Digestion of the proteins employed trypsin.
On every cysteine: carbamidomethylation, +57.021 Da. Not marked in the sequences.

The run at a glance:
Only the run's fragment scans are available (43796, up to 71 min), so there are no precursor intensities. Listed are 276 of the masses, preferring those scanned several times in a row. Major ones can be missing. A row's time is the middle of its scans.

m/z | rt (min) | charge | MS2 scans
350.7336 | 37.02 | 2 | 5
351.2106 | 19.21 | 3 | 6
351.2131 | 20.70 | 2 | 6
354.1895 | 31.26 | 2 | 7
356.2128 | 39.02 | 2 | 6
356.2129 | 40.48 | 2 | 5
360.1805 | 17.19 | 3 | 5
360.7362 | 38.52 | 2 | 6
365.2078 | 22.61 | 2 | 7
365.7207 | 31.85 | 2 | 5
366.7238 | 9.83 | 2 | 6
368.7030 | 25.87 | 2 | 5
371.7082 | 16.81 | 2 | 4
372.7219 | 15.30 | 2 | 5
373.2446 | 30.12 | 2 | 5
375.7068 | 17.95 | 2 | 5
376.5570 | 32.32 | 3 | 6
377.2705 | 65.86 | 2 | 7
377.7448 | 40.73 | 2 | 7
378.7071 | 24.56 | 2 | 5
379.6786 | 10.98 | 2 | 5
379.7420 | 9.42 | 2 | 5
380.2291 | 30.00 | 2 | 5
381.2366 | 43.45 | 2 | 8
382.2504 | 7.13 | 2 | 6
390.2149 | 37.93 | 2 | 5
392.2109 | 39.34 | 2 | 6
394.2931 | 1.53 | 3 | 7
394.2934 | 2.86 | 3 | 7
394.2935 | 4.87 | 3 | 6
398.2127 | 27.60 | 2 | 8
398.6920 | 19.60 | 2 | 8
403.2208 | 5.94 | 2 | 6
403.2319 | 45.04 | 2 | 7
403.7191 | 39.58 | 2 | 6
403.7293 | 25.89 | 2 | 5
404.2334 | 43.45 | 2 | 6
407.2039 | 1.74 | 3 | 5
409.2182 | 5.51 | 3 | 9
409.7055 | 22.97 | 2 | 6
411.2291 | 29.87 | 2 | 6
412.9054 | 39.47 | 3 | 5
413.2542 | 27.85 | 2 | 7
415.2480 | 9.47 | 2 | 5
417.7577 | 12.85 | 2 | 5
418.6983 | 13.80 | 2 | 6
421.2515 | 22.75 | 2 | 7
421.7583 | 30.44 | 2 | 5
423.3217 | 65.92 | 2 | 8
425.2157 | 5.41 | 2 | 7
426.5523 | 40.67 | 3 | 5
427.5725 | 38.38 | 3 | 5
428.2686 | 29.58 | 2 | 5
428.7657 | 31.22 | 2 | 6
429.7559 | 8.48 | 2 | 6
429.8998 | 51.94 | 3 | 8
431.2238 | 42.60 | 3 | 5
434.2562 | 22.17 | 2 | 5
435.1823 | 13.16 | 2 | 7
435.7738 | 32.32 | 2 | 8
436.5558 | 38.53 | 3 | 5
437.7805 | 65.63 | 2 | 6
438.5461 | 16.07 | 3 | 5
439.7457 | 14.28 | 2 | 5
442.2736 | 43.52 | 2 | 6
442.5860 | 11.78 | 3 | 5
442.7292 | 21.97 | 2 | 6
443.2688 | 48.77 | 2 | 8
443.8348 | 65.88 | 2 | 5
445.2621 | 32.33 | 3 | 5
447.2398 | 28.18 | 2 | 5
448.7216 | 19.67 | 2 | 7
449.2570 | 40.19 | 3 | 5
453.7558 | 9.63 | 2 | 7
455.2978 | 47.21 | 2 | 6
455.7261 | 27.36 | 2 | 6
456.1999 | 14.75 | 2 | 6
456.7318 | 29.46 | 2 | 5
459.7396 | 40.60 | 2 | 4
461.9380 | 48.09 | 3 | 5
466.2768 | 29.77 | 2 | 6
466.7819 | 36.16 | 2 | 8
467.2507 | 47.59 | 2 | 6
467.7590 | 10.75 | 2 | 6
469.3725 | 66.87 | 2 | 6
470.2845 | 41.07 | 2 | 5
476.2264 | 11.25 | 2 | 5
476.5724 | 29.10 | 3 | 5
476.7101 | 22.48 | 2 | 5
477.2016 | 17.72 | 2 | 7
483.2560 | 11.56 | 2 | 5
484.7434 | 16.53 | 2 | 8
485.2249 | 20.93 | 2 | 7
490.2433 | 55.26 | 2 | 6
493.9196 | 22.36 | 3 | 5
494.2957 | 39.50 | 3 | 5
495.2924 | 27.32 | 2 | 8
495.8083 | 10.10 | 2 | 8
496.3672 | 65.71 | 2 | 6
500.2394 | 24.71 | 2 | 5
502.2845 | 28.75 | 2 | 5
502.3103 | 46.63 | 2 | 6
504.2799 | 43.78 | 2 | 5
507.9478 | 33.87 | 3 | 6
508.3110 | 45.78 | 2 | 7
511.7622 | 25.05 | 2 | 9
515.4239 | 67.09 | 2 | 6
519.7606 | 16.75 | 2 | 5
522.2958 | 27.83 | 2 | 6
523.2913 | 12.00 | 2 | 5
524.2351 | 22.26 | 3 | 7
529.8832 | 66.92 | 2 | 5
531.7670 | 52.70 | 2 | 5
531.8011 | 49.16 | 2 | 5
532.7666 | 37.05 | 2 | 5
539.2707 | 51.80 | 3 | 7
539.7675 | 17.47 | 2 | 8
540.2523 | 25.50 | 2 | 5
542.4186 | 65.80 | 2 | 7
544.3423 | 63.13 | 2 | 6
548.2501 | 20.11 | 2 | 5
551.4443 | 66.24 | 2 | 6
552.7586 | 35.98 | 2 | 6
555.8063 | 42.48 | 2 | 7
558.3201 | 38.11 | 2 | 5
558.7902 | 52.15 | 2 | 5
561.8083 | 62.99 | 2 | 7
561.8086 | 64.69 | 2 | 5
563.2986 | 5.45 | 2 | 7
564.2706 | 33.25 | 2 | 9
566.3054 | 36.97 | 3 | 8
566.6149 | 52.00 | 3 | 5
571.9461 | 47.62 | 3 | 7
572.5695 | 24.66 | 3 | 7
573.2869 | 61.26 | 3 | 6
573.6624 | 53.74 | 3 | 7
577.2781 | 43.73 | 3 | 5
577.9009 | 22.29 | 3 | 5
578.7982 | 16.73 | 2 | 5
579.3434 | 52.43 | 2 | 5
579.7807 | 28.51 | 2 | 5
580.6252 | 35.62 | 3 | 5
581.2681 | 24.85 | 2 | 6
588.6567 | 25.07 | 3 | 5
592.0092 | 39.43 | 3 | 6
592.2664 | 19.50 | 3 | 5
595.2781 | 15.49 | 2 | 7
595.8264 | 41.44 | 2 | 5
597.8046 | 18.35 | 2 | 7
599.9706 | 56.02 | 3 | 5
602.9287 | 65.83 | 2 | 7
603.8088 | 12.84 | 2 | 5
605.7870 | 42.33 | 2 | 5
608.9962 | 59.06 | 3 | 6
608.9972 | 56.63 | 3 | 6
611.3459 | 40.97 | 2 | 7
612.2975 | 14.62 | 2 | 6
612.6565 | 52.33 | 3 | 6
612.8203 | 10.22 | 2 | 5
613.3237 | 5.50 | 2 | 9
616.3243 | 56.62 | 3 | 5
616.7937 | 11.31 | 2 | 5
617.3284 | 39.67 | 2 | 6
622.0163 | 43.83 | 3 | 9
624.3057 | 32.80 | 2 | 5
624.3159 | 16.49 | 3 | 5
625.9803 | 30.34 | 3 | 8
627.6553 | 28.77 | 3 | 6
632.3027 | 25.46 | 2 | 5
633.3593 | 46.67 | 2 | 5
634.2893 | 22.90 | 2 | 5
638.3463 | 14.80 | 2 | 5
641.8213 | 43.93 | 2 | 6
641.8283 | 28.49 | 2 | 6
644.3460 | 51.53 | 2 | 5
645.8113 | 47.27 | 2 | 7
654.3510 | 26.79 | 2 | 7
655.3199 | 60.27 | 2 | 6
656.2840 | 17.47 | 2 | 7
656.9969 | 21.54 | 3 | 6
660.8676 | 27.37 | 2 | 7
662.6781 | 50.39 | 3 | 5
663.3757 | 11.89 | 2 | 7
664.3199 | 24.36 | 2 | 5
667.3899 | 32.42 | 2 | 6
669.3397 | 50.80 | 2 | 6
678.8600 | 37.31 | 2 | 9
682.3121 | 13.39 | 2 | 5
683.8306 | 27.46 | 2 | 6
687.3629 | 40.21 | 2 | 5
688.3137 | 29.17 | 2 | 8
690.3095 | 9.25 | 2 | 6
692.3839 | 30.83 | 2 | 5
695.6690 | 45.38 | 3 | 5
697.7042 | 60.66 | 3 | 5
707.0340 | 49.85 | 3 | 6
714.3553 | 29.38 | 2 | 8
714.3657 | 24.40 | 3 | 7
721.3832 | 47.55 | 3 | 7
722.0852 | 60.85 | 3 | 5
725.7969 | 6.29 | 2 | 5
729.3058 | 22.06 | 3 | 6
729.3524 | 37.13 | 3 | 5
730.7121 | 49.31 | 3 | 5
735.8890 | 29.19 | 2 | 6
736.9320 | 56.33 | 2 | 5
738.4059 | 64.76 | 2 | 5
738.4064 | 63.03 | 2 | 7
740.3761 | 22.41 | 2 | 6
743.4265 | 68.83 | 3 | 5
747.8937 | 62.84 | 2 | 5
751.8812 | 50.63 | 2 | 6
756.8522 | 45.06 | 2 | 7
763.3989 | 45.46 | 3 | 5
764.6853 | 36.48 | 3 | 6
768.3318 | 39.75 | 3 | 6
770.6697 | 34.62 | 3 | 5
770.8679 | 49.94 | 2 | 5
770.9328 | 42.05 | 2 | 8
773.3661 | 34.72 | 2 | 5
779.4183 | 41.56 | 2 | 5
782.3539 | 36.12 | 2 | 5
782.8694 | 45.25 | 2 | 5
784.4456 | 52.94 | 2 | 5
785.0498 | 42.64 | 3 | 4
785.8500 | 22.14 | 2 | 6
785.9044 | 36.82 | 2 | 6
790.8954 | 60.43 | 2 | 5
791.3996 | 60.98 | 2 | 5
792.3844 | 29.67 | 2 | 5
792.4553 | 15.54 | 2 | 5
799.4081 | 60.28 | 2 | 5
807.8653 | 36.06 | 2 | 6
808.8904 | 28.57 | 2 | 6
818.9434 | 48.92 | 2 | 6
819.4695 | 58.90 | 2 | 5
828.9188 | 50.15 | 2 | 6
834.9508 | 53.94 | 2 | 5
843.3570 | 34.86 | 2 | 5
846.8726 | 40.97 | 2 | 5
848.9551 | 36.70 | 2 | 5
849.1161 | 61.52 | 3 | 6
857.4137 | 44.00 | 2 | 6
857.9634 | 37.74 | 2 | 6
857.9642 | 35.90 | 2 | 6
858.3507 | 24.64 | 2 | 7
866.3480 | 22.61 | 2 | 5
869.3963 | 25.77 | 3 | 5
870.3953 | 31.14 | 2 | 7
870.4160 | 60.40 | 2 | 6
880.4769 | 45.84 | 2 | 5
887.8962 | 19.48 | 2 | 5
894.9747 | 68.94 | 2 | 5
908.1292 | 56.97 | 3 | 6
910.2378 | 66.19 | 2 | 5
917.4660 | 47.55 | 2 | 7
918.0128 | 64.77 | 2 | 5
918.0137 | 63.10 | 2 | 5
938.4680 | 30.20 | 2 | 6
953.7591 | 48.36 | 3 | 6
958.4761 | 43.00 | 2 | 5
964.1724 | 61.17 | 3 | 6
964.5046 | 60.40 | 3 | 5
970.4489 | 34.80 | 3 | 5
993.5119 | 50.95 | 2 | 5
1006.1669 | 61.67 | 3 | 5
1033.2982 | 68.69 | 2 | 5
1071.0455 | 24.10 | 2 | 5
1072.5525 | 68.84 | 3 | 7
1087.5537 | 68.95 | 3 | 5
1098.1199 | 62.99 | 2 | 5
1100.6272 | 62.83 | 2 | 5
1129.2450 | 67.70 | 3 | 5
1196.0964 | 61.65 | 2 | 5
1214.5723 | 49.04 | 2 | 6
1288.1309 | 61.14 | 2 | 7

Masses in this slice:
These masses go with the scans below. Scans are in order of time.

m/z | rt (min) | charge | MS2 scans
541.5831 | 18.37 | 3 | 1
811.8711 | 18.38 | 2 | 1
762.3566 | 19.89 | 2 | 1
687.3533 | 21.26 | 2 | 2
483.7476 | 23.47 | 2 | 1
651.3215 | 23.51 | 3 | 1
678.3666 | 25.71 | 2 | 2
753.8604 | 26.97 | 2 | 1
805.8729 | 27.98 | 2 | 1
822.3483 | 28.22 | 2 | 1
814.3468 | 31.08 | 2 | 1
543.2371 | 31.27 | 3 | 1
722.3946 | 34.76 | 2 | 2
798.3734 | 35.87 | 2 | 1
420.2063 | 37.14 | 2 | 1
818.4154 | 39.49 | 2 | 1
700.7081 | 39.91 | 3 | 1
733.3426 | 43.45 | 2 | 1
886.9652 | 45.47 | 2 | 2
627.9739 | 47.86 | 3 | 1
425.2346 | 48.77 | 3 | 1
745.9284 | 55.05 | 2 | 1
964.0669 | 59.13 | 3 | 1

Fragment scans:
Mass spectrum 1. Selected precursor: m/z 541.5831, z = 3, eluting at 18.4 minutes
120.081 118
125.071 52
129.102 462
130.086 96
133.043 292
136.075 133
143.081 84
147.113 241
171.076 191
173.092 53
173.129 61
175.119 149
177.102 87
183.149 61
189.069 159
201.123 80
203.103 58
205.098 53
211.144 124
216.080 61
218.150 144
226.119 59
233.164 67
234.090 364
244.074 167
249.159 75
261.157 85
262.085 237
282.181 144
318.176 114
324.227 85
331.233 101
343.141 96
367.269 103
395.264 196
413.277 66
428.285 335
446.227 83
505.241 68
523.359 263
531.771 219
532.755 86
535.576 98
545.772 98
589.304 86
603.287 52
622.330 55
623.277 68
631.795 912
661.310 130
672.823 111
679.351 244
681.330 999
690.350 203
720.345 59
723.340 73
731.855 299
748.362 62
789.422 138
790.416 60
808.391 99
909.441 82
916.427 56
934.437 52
Fragment ions: y1 = 147.113, y2 = 261.157, y3 = 318.176, y7 = 748.362, y8 = 934.437, y9^2 = 545.772, y10^2 = 603.287, y11^2 = 631.795, y12^2 = 681.330, y13^2 = 731.855, b2 = 262.085, y1-H2O = 129.102, y1-NH3 = 130.086, y8-H2O = 916.427, y11-NH3^2 = 623.277, y12-NH3^2 = 672.823, y13-NH3^2 = 723.340, b2-H2O = 244.074, b3-H2O = 343.141, a1 = 133.043, a2 = 234.090, p-H2O^3 = 535.576, TV-CO internal = 173.129, TV internal = 201.123
Best hit: CTVGDRWSSQQGNK - 99%

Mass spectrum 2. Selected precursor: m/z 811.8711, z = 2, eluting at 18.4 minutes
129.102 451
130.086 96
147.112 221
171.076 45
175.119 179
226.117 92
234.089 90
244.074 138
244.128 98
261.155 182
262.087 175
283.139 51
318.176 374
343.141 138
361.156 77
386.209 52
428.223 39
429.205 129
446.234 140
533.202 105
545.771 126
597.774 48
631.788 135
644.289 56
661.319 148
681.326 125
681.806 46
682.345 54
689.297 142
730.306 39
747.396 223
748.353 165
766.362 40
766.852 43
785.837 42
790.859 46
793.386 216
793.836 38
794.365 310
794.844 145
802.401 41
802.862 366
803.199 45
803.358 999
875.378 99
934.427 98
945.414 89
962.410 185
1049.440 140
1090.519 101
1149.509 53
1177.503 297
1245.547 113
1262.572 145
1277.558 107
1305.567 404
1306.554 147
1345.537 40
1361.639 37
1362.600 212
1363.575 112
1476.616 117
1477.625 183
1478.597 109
The same neutral mass as scan 1, at another charge and at about the same time. Recurring here: that scan's y1, y2, y3, y7, y8, y9^2, y11^2 and y12^2.
Fragment ions: y1 = 147.112, y2 = 261.155, y3 = 318.176, y4 = 446.234, y6 = 661.319, y7 = 748.353, y8 = 934.427, y9 = 1090.519, y9^2 = 545.771, y11 = 1262.572, y11^2 = 631.788, y12 = 1361.639, y12^2 = 681.326, b2 = 262.087, b3 = 361.156, b5 = 533.202, b6 = 689.297, b7 = 875.378, b8 = 962.410, b9 = 1049.440, b10 = 1177.503, b11 = 1305.567, b12 = 1362.600, b12^2 = 681.806, b13 = 1476.616, y1-H2O = 129.102, y1-NH3 = 130.086, y2-NH3 = 244.128, y4-H2O = 428.223, y4-NH3 = 429.205, y6-NH3 = 644.289, y11-NH3 = 1245.547, b2-H2O = 244.074, b3-H2O = 343.141, b12-NH3 = 1345.537, b13-NH3^2 = 730.306, a2 = 234.089, a10 = 1149.509, a11 = 1277.558, p-H2O^2 = 802.862, p-NH3^2 = 803.358, b13 isotope = 1477.625
Best hit: CTVGDRWSSQQGNK - 99%

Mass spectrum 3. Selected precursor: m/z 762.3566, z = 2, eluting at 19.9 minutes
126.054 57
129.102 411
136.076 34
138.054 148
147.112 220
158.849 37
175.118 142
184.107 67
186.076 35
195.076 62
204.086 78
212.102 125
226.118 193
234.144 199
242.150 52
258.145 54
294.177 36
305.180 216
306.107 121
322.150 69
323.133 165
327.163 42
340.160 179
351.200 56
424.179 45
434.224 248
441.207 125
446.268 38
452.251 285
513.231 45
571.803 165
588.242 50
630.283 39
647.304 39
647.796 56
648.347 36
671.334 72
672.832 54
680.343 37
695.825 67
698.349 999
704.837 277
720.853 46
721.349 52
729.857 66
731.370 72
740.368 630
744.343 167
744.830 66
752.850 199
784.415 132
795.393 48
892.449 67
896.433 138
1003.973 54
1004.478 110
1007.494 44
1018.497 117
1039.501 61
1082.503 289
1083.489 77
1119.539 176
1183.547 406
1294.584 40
Fragment ions: y1 = 147.112, y2 = 234.144, y3 = 305.180, y4 = 434.224, y6 = 648.347, y7 = 795.393, y8 = 896.433, y10 = 1082.503, y11 = 1183.547, y13^2 = 704.837, b2 = 212.102, b3 = 340.160, b4 = 441.207, y1-H2O = 129.102, y10-CH4SO = 1018.497, y12-NH3 = 1294.584, y12-H2O^2 = 647.304, y12-NH3^2 = 647.796, y13-CH4SO^2 = 672.832, y13-H2O^2 = 695.825, b2-NH3 = 195.076, b3-H2O = 322.150, b3-NH3 = 323.133, b4-NH3 = 424.179, a2 = 184.107, p-CH4SO^2 = 729.857, p-H2O^2 = 752.850, PQT internal = 327.163, PQTGE internal = 513.231
Best hit: NPQTGETM[+15.9949]TIEASK picked at isotope +1 - 99%

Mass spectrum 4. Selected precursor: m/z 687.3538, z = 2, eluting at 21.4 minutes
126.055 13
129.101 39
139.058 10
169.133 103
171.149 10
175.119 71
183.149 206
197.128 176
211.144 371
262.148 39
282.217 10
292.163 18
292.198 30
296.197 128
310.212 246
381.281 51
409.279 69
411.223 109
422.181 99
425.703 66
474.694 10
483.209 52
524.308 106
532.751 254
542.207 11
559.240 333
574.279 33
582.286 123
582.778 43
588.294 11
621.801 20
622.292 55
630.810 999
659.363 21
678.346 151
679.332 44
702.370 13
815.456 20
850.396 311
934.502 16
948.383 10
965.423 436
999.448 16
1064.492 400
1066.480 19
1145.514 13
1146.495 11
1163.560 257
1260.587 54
Fragment ions: y1 = 175.119, y2 = 262.148, y3 = 422.181, y4 = 559.240, y6 = 850.396, y6^2 = 425.703, y7 = 965.423, y8 = 1064.492, y8^2 = 532.751, y9 = 1163.560, y9^2 = 582.286, y10^2 = 630.810, b2 = 211.144, b3 = 310.212, b4 = 409.279, b5 = 524.308, b7 = 815.456, y4-NH3 = 542.207, y10-H2O^2 = 621.801, y10-NH3^2 = 622.292, b3-H2O = 292.198, a2 = 183.149, a3 = 282.217, p-H2O^2 = 678.346, PV-CO internal = 169.133, PV internal = 197.128, YK internal = 292.163, PVV internal = 296.197, PVVD internal = 411.223
Best hit: LPVVDYKHCSR - 99%

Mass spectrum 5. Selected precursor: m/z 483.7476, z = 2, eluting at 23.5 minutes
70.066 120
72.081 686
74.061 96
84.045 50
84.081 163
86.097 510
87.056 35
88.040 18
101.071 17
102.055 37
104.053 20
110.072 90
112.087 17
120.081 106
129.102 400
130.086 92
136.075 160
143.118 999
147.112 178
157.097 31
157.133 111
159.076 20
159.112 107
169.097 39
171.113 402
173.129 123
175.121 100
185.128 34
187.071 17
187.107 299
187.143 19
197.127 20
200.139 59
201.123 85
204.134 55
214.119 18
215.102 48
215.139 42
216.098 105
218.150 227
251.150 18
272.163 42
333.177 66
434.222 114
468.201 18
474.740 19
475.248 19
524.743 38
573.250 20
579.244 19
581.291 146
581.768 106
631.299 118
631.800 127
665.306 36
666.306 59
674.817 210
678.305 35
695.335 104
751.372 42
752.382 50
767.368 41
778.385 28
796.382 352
Fragment ions: y1 = 147.112, y2 = 218.150, y3 = 333.177, y4 = 434.222, y5 = 581.291, y6 = 695.335, y7 = 796.382, b2 = 171.113, b3 = 272.163, y1-H2O = 129.102, y1-NH3 = 130.086, y2-H2O = 200.139, y2-NH3 = 201.123, y6-NH3 = 678.305, a2 = 143.118, p-H2O^2 = 474.740, DA-CO internal = 159.076, DA internal = 187.071, TN internal = 216.098, imm. V = 72.081, imm. T = 74.061, imm. K-NH3 = 84.081, imm. N = 87.056, imm. D = 88.040, imm. F = 120.081
Best hit: AVTNFTDAK - 99%

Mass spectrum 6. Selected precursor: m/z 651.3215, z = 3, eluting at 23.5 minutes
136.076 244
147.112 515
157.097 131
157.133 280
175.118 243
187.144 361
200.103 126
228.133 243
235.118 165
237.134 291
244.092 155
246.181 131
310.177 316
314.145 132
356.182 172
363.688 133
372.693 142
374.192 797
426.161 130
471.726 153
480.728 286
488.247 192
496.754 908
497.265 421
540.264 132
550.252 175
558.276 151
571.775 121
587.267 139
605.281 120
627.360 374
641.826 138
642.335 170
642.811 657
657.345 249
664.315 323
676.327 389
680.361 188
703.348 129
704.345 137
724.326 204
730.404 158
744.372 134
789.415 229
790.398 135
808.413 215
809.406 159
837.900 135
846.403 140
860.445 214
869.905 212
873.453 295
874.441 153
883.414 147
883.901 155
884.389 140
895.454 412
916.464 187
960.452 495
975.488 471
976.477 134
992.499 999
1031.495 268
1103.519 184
Fragment ions: y1 = 147.112, y2 = 310.177, y5 = 680.361, y6 = 808.413, y7 = 895.454, y8 = 992.499, y8^2 = 496.754, b2 = 237.134, b3 = 374.192, b5 = 558.276, b6 = 657.345, b7 = 744.372, b7^2 = 372.693, b9 = 960.452, b9^2 = 480.728, y6-H2O = 790.398, y8-NH3 = 975.488, y8-NH3^2 = 488.247, b3-H2O = 356.182, b5-H2O = 540.264, b7-H2O^2 = 363.688, b9-H2O^2 = 471.726, p^2 = 976.477, HP internal = 235.118, PSVSTD internal = 587.267, imm. Y = 136.076
Best hit: VHHPSVSTDPSQQELYK - 99%

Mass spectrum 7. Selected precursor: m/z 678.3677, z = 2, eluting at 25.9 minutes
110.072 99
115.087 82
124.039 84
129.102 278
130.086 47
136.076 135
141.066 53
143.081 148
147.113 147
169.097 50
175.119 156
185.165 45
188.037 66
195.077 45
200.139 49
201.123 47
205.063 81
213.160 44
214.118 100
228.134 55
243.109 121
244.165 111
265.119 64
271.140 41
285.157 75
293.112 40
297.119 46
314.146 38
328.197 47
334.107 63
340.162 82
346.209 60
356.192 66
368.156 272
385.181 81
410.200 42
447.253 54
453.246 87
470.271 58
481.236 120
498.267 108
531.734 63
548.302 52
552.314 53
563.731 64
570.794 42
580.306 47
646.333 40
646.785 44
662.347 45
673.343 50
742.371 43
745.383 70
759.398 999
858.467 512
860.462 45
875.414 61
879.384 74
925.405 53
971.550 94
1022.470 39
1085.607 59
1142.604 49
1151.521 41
Fragment ions: y1 = 147.113, y4 = 346.209, y5 = 447.253, y6 = 548.302, y7 = 662.347, y8 = 759.398, y9 = 858.467, y10 = 971.550, y12 = 1142.604, b2 = 143.081, b3 = 214.118, b4 = 271.140, b5 = 385.181, b6 = 498.267, y1-H2O = 129.102, y1-NH3 = 130.086, y2-H2O = 200.139, y2-NH3 = 201.123, y4-H2O = 328.197, y8-NH3 = 742.371, b5-NH3 = 368.156, b6-NH3 = 481.236, b7-NH3 = 580.306, a2 = 115.087, a6 = 470.271, IV-CO internal = 185.165, IV internal = 213.160, NI internal = 228.134, AGN internal = 243.109, GNI internal = 285.157, AAGN internal = 314.146, AGNI internal = 356.192
Best hit: AAAGNIVPNTTGAAK - 99%

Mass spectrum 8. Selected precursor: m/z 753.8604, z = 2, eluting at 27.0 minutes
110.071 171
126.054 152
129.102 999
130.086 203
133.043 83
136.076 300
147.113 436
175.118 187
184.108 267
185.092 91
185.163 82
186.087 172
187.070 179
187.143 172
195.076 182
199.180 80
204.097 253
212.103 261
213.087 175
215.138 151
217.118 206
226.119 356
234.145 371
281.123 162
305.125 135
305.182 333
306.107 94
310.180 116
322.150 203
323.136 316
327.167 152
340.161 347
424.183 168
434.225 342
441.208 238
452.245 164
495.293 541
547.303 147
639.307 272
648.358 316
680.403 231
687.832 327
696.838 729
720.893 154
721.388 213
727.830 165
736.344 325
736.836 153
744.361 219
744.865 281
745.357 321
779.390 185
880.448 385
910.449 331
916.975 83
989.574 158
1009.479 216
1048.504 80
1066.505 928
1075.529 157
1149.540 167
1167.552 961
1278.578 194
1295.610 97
Fragment ions: y1 = 147.113, y2 = 234.145, y3 = 305.182, y4 = 434.225, y5 = 547.303, y6 = 648.358, y7 = 779.390, y8 = 880.448, y9 = 1009.479, y10 = 1066.505, y11 = 1167.552, y12 = 1295.610, y13^2 = 696.838, b2 = 212.103, b3 = 340.161, b4 = 441.208, y1-H2O = 129.102, y1-NH3 = 130.086, y2-NH3 = 217.118, y10-H2O = 1048.504, y11-H2O = 1149.540, y12-NH3 = 1278.578, y12-H2O^2 = 639.307, y13-H2O^2 = 687.832, b2-NH3 = 195.076, b3-H2O = 322.150, b3-NH3 = 323.136, b4-NH3 = 424.183, a2 = 184.108, p-H2O^2 = 744.865, GE internal = 187.070, TI-CO internal = 187.143, TI internal = 215.138, PQ internal = 226.119, PQT internal = 327.167
Best hit: NPQTGETMTIEASK - 99%

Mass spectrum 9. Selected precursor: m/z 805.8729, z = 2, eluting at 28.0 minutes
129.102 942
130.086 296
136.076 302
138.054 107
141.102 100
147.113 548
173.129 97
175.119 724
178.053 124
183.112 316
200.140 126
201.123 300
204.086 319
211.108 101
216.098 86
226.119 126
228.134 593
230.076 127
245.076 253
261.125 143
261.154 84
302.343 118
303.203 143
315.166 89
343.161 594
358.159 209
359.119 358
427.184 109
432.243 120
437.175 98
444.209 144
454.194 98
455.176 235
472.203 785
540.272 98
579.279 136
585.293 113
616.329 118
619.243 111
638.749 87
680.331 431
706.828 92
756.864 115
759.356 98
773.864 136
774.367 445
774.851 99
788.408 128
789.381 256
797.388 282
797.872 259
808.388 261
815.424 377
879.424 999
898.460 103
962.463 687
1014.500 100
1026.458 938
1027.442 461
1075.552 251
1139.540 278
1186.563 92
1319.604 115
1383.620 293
Fragment ions: y1 = 147.113, y3 = 303.203, y4 = 432.243, y5 = 579.279, y6 = 680.331, y7 = 808.388, y8 = 879.424, y9 = 1026.458, y10 = 1139.540, y12 = 1383.620, b2 = 228.134, b3 = 343.161, b4 = 472.203, b5 = 585.293, y1-H2O = 129.102, y1-NH3 = 130.086, y6-CH4SO = 616.329, y8-CH4SO = 815.424, y9-CH4SO = 962.463, b2-NH3 = 211.108, b4-H2O = 454.194, b4-NH3 = 455.176, a2 = 200.140, a3 = 315.166, a4 = 444.209, ND internal = 230.076, DE internal = 245.076, IM[+15.9949] internal = 261.125, DEI internal = 358.159, NDE internal = 359.119
Best hit: INDEIM[+15.9949]AQTM[+15.9949]EGVK - 99%

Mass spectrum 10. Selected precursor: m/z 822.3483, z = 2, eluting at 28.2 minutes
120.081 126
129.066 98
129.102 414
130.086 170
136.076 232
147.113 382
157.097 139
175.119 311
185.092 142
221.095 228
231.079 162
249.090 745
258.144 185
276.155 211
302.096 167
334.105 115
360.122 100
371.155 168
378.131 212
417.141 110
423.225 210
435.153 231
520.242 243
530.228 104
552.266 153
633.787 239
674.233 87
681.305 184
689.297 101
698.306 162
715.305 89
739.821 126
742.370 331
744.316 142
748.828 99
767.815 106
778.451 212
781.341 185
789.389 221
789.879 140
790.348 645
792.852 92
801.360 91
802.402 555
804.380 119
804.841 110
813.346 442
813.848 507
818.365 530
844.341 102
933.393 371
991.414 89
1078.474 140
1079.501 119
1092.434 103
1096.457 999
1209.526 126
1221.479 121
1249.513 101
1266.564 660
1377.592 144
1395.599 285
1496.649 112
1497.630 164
Fragment ions: y1 = 147.113, y2 = 276.155, y3 = 423.225, y4 = 552.266, y5 = 681.305, y6 = 818.365, y7 = 933.393, y8 = 1096.457, y9 = 1209.526, y10 = 1266.564, y10^2 = 633.787, y11 = 1395.599, y11^2 = 698.306, y12 = 1496.649, y12^2 = 748.828, b2 = 249.090, b3 = 378.131, b4 = 435.153, b9 = 1092.434, b10 = 1221.479, y1-H2O = 129.102, y1-NH3 = 130.086, y2-H2O = 258.144, y11-H2O = 1377.592, y11-H2O^2 = 689.297, y12-H2O^2 = 739.821, b2-CH4SO = 185.092, b2-H2O = 231.079, b3-H2O = 360.122, b4-CH4SO = 371.155, b4-H2O = 417.141, b5-H2O = 530.228, a2 = 221.095, p-CH4SO^2 = 790.348, p-H2O^2 = 813.346, imm. F = 120.081, imm. Y = 136.076, p-H2O^2 isotope = 813.848
Best hit: M[+15.9949]TEGIYDHEEFEK - 99%

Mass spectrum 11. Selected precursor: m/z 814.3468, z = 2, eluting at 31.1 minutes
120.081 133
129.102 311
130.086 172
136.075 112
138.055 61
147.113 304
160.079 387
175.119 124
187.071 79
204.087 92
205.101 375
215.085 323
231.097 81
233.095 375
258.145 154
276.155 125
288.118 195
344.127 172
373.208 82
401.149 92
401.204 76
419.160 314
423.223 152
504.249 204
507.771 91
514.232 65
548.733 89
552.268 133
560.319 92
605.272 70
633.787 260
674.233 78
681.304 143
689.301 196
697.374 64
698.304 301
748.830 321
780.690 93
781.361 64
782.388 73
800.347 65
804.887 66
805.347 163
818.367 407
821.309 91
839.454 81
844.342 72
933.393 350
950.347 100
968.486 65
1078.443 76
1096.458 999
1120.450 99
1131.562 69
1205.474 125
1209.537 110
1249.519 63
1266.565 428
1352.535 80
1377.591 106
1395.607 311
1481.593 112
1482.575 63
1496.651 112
Against scan 10, this peptide measures about 16.00 Da lighter. Shared peaks include scan 10's y8, y9, y10, y10^2, y11, y11^2, y12 and y12^2. Moved by the same mass: that scan's b4 to 419.160, b10 to 1205.474.
Fragment ions: y1 = 147.113, y2 = 276.155, y3 = 423.223, y4 = 552.268, y5 = 681.304, y6 = 818.367, y7 = 933.393, y8 = 1096.458, y8^2 = 548.733, y9 = 1209.537, y9^2 = 605.272, y10 = 1266.565, y10^2 = 633.787, y11 = 1395.607, y11^2 = 698.304, y12 = 1496.651, y12^2 = 748.830, b2 = 233.095, b4 = 419.160, b10 = 1205.474, b11 = 1352.535, b12 = 1481.593, y1-H2O = 129.102, y1-NH3 = 130.086, y2-H2O = 258.145, y6-H2O = 800.347, y8-H2O = 1078.443, y11-H2O = 1377.591, y11-H2O^2 = 689.301, b2-H2O = 215.085, b3-H2O = 344.127, b4-H2O = 401.149, b5-H2O = 514.232, a2 = 205.101, p-H2O^2 = 805.347, EG internal = 187.071, TE internal = 231.097, TEG internal = 288.118, TEGI internal = 401.204, imm. F = 120.081, imm. Y = 136.075
Best hit: MTEGIYDHEEFEK - 90%

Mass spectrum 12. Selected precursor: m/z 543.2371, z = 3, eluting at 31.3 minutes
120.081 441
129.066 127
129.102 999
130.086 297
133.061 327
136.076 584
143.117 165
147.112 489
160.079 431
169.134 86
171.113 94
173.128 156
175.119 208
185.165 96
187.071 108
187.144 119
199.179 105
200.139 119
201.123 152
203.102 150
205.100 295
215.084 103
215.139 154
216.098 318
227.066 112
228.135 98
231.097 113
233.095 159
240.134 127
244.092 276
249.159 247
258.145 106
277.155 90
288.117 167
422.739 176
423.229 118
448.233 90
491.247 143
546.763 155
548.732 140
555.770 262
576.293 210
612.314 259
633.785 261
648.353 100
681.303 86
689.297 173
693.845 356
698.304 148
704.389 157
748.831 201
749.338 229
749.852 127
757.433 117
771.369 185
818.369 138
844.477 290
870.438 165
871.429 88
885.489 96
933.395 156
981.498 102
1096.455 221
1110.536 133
The same neutral mass as scan 11, at another charge and at about the same time. Shared peaks include that scan's y5, y6, y7, y8, y8^2, y10^2, y11^2 and y12^2.
Fragment ions: y1 = 147.112, y5 = 681.303, y6 = 818.369, y7 = 933.395, y8 = 1096.455, y8^2 = 548.732, y10^2 = 633.785, y11^2 = 698.304, y12^2 = 748.831, b2 = 233.095, y1-H2O = 129.102, y1-NH3 = 130.086, y2-H2O = 258.145, y11-H2O^2 = 689.297, b2-H2O = 215.084, a2 = 205.100, TEG internal = 288.117, imm. F = 120.081, imm. Y = 136.076, y12^2 isotope = 749.338
Best hit: MTEGIYDHEEFEK - 99%

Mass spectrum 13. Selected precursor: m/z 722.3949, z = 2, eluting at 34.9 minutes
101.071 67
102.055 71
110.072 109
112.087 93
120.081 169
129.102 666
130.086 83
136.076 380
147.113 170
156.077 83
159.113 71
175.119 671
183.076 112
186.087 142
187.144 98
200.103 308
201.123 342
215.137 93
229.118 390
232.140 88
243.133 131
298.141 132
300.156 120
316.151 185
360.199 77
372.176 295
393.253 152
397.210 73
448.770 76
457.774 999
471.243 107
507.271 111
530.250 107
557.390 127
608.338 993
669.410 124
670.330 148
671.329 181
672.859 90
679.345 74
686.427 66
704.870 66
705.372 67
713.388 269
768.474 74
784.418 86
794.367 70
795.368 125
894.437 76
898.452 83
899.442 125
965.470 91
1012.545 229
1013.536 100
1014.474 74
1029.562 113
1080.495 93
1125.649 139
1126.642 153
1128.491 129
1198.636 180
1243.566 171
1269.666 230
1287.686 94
Fragment ions: y1 = 175.119, y4 = 557.390, y5 = 686.427, y6^2 = 393.253, y7^2 = 457.774, y8 = 1029.562, y10^2 = 608.338, y11^2 = 672.859, b2 = 229.118, b3 = 316.151, b5 = 530.250, b11 = 1269.666, y5-NH3 = 669.410, y6-NH3 = 768.474, y7-H2O^2 = 448.770, y8-NH3 = 1012.545, y10-NH3 = 1198.636, b3-H2O = 298.141, b4-H2O = 397.210, a2 = 201.123, p-H2O^2 = 713.388, EI-CO internal = 215.137, EI internal = 243.133, EVEI internal = 471.243, imm. E = 102.055, imm. R-NH3 = 112.087
Best hit: VESVDEVEIIRR - 99%

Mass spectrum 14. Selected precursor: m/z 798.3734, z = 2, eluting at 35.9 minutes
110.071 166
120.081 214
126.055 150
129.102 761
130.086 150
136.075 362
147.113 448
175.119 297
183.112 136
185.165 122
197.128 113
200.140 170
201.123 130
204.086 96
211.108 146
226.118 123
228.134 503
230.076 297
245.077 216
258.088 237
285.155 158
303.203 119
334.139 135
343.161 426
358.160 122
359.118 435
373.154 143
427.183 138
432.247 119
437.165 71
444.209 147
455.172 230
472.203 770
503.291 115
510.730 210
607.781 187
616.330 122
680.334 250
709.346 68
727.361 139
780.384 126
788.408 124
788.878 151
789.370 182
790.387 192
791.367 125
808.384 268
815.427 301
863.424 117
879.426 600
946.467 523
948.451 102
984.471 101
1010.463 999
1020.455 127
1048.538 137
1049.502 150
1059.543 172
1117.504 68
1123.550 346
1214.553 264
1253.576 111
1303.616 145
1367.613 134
Fragment ions: y1 = 147.113, y3 = 303.203, y4 = 432.247, y6 = 680.334, y7 = 808.384, y8 = 879.426, y9 = 1010.463, y10 = 1123.550, y12 = 1367.613, b2 = 228.134, b3 = 343.161, b4 = 472.203, y1-H2O = 129.102, y1-NH3 = 130.086, y6-CH4SO = 616.330, y7-H2O = 790.387, y7-NH3 = 791.367, y8-CH4SO = 815.427, y9-CH4SO = 946.467, y10-CH4SO = 1059.543, y12-CH4SO = 1303.616, b2-NH3 = 211.108, b4-NH3 = 455.172, a2 = 200.140, a4 = 444.209, p-H2O^2 = 788.878, p-NH3^2 = 789.370, ND internal = 230.076, DE internal = 245.077, DEI internal = 358.160, NDE internal = 359.118
Best hit: INDEIMAQTM[+15.9949]EGVK picked at isotope +1 - 99%

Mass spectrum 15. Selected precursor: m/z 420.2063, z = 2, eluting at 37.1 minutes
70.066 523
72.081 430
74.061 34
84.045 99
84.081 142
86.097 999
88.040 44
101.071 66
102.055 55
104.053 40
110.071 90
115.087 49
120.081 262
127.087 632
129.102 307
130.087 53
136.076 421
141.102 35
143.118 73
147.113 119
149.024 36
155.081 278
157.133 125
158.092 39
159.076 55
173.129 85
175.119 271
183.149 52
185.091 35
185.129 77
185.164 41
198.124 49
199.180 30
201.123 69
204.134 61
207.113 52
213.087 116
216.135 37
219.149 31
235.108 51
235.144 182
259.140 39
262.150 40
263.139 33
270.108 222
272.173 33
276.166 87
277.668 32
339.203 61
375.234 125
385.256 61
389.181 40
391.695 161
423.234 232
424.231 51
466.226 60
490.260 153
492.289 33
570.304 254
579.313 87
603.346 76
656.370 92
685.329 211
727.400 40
Fragment ions: y1 = 175.119, y2 = 276.166, y3 = 423.234, y4 = 570.304, y5 = 685.329, y6^2 = 391.695, b2 = 155.081, b3 = 270.108, y1-NH3 = 158.092, y2-NH3 = 259.140, a2 = 127.087, imm. P = 70.066, imm. T = 74.061, imm. D = 88.040, imm. F = 120.081
Best hit: GPDFFTR - 95%

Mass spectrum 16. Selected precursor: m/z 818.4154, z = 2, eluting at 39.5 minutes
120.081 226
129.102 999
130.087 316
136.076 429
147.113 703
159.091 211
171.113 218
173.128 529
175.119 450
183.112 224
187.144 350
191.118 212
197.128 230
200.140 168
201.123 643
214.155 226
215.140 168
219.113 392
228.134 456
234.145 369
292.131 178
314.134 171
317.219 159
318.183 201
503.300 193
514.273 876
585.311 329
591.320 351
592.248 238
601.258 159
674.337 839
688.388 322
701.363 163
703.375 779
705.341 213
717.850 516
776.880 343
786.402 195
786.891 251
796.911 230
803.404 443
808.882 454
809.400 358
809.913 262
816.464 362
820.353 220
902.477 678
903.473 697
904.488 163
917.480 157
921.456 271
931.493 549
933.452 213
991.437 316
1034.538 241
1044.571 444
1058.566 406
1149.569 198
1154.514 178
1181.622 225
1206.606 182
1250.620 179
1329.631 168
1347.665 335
Fragment ions: y1 = 175.119, y7 = 703.375, y8 = 816.464, y9 = 931.493, y10 = 1044.571, y11 = 1181.622, y11^2 = 591.320, y13^2 = 701.363, b3 = 292.131, b5 = 592.248, b6 = 705.341, b7 = 820.353, b8 = 933.452, y10-NH3^2 = 514.273, p-H2O^2 = 809.400, imm. Y = 136.076
Best hit: AYGYHLDIPSGTSVR - 90%

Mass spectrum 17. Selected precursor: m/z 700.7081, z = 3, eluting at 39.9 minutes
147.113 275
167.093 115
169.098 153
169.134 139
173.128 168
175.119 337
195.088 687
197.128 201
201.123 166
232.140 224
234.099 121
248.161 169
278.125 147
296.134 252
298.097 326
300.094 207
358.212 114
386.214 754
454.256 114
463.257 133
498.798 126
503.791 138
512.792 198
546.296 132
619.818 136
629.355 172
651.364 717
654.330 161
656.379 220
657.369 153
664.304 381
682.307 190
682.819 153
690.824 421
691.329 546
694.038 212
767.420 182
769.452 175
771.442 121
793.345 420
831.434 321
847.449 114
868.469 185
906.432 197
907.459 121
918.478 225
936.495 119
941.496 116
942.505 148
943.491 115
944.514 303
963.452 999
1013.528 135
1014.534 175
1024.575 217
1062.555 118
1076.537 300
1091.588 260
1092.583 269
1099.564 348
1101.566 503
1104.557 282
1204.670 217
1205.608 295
Fragment ions: y1 = 175.119, y3 = 386.214, y5 = 664.304, y6 = 793.345, y7 = 906.432, y8 = 963.452, y9 = 1076.537, b9^2 = 463.257, b10 = 1024.575, b10^2 = 512.792, b9-H2O^2 = 454.256, b10-H2O^2 = 503.791
Best hit: NKKDGIPATVIGIEYDPNR - 99%

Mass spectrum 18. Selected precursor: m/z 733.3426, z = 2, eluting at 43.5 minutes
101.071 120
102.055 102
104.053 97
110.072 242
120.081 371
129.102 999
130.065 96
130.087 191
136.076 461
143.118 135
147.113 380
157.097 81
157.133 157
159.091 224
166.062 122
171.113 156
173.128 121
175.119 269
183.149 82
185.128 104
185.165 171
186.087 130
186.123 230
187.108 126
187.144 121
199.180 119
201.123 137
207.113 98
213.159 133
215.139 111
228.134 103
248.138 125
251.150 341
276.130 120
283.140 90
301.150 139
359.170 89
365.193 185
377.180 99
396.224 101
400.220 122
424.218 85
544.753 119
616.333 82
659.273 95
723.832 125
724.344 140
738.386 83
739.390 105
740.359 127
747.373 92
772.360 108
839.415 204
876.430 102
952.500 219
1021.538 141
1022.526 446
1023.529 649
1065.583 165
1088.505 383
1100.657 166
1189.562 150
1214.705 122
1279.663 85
Fragment ions: y1 = 175.119, y5 = 616.333, y6 = 747.373, y7 = 876.430, y9 = 1088.505, y9^2 = 544.753, y10 = 1189.562, b2 = 276.130, b3 = 377.180, y6-H2O^2 = 365.193, b3-H2O = 359.170, a1 = 101.071, a2 = 248.138, p-H2O^2 = 723.832, p-NH3^2 = 724.344, imm. E = 102.055, imm. M = 104.053, imm. F = 120.081
Best hit: QFTPDEMAELQR picked at isotope +1 - 99%

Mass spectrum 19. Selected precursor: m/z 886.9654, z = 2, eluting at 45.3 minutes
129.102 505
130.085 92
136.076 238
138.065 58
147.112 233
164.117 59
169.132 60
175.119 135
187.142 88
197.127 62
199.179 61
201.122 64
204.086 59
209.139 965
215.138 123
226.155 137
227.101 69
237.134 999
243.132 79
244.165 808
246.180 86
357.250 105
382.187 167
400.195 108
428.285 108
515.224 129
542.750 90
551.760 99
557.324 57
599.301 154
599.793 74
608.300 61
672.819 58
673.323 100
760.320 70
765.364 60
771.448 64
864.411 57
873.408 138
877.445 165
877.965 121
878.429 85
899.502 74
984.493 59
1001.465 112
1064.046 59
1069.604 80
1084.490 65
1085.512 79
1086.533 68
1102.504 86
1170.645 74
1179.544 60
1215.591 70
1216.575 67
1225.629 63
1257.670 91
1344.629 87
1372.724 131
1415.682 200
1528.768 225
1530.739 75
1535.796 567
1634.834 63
Fragment ions: y1 = 147.112, y2 = 244.165, y3 = 357.250, y4 = 428.285, y5 = 557.324, y7 = 771.448, y13 = 1372.724, y14 = 1535.796, y15 = 1634.834, b2 = 237.134, b3 = 400.195, b4 = 515.224, b7 = 760.320, b8 = 873.408, b9 = 1001.465, b10 = 1102.504, b10^2 = 551.760, b11 = 1215.591, b11^2 = 608.300, b12 = 1344.629, b12^2 = 672.819, b13 = 1415.682, b14 = 1528.768, y1-H2O = 129.102, y1-NH3 = 130.085, y2-H2O = 226.155, b3-H2O = 382.187, b10-H2O = 1084.490, b10-H2O^2 = 542.750, b11-H2O^2 = 599.301, b11-NH3^2 = 599.793, a2 = 209.139, p-H2O^2 = 877.445, p-NH3^2 = 877.965, TL-CO internal = 187.142, TL-H2O internal = 197.127, TL internal = 215.138, LE internal = 243.132, imm. Y = 136.076, b12^2 isotope = 673.323
Best hit: HVYDSTGIQTLEALPK picked at isotope +1 - 99%

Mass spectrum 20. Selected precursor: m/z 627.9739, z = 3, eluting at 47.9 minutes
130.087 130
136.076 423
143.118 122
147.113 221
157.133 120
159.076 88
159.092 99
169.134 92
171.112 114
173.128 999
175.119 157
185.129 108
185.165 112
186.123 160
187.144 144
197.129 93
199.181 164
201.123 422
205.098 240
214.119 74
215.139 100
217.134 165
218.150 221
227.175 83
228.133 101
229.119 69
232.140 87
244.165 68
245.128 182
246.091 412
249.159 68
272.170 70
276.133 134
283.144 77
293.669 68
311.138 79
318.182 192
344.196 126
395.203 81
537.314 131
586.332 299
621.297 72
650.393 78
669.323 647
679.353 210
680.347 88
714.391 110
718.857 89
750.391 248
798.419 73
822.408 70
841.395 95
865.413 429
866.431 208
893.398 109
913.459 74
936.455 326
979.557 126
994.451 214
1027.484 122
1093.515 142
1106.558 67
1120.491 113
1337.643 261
Fragment ions: y1 = 147.113, y2 = 218.150, y8 = 893.398, y9 = 994.451, y10 = 1093.515, y12 = 1337.643, y12^2 = 669.323, y13^2 = 718.857, y15^2 = 841.395, b2 = 201.123, y1-NH3 = 130.087, a2 = 173.128, VPF internal = 344.196
Best hit: SLMNVPFVTGDKEMDAK - 99%
Probable second peptide in the scan: FGLADAGNIYGR, charge 2, m/z 627.31; its peaks: y1 = 175.119, b2 = 205.098, y2 = 232.140, b3 = 318.182, y3 = 395.203, y6 = 679.353, y7 = 750.391, y8 = 865.413, y9 = 936.455, y11 = 1106.558

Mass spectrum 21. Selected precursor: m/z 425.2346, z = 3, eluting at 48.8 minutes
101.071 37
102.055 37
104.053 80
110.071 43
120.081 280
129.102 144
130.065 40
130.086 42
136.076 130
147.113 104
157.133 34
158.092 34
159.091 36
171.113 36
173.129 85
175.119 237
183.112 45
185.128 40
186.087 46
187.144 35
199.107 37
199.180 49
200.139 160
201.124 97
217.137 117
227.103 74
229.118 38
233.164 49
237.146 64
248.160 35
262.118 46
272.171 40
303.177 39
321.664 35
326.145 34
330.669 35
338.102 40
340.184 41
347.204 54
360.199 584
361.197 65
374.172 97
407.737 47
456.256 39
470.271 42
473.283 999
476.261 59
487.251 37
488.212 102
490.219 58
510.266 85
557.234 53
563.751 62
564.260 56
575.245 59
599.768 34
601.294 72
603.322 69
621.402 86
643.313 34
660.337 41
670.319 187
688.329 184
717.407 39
Fragment ions: y1 = 175.119, y2 = 303.177, y3 = 360.199, y4 = 473.283, y4^2 = 237.146, b3 = 340.184, b4 = 487.251, b5 = 601.294, b6 = 688.329, y1-NH3 = 158.092, y4-NH3 = 456.256, b6-H2O = 670.319, a6 = 660.337, IG internal = 171.113, SI-CO internal = 173.129, SI-H2O internal = 183.112, GQ internal = 186.087, PE-CO internal = 199.107, SI internal = 201.124, PE internal = 227.103, FN internal = 262.118, PEF internal = 374.172, PEFN internal = 488.212, PEFNS internal = 575.245, imm. Q = 101.071, imm. E = 102.055, imm. F = 120.081
Best hit: IPEFNSIIGQR - 99%

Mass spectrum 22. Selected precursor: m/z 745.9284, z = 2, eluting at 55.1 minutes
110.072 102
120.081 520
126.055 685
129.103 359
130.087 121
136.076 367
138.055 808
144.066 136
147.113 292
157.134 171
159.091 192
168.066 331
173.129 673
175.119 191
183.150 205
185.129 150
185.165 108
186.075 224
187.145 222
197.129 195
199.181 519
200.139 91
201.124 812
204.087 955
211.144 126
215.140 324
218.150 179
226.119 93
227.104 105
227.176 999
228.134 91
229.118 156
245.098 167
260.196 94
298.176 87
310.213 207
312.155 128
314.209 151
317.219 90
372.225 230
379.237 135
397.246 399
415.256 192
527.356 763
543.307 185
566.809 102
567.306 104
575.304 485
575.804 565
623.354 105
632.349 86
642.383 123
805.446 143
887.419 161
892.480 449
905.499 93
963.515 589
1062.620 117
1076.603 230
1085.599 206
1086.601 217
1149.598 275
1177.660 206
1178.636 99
Fragment ions: y1 = 147.113, y2 = 218.150, y3 = 317.219, y5 = 527.356, y6 = 642.383, y7 = 805.446, y8 = 892.480, y9 = 963.515, y10 = 1076.603, b2 = 201.124, b3 = 314.209, b4 = 415.256, y1-H2O = 129.103, y1-NH3 = 130.087, y2-H2O = 200.139, b4-H2O = 397.246, a2 = 173.129, PLV internal = 310.213, imm. Y = 136.076
Best hit: SILTLASYDPLVAK - 99%

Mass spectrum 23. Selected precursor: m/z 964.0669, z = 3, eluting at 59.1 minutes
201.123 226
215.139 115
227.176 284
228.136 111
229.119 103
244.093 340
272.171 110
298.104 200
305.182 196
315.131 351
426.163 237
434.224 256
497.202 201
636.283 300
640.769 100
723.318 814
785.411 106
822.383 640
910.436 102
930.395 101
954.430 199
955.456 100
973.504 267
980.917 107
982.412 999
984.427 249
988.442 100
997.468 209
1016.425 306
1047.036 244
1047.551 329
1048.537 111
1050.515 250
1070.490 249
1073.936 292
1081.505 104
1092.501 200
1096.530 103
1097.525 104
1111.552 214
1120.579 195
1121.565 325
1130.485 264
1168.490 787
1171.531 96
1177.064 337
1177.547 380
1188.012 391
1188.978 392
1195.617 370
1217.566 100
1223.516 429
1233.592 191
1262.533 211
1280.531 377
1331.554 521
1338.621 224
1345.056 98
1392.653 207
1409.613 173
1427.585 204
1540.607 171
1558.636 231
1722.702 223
Fragment ions: no assignments
Best hit: no reliable match

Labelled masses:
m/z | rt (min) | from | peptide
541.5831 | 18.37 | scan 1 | CTVGDRWSSQQGNK
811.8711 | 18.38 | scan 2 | CTVGDRWSSQQGNK
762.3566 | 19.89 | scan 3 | NPQTGETM[+15.9949]TIEASK picked at isotope +1
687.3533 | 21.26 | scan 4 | LPVVDYKHCSR
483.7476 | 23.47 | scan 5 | AVTNFTDAK
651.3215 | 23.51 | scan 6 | VHHPSVSTDPSQQELYK
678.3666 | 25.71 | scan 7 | AAAGNIVPNTTGAAK
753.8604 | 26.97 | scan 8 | NPQTGETMTIEASK
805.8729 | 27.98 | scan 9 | INDEIM[+15.9949]AQTM[+15.9949]EGVK
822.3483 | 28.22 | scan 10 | M[+15.9949]TEGIYDHEEFEK
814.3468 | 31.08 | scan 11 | MTEGIYDHEEFEK
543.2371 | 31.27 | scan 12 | MTEGIYDHEEFEK
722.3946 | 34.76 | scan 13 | VESVDEVEIIRR
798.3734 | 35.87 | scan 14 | INDEIMAQTM[+15.9949]EGVK picked at isotope +1
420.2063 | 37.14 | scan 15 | GPDFFTR
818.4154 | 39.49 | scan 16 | AYGYHLDIPSGTSVR
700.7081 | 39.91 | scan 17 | NKKDGIPATVIGIEYDPNR
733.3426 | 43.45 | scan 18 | QFTPDEMAELQR picked at isotope +1
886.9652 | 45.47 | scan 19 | HVYDSTGIQTLEALPK picked at isotope +1
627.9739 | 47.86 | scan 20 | SLMNVPFVTGDKEMDAK
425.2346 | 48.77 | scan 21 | IPEFNSIIGQR
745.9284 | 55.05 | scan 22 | SILTLASYDPLVAK
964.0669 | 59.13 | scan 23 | unknown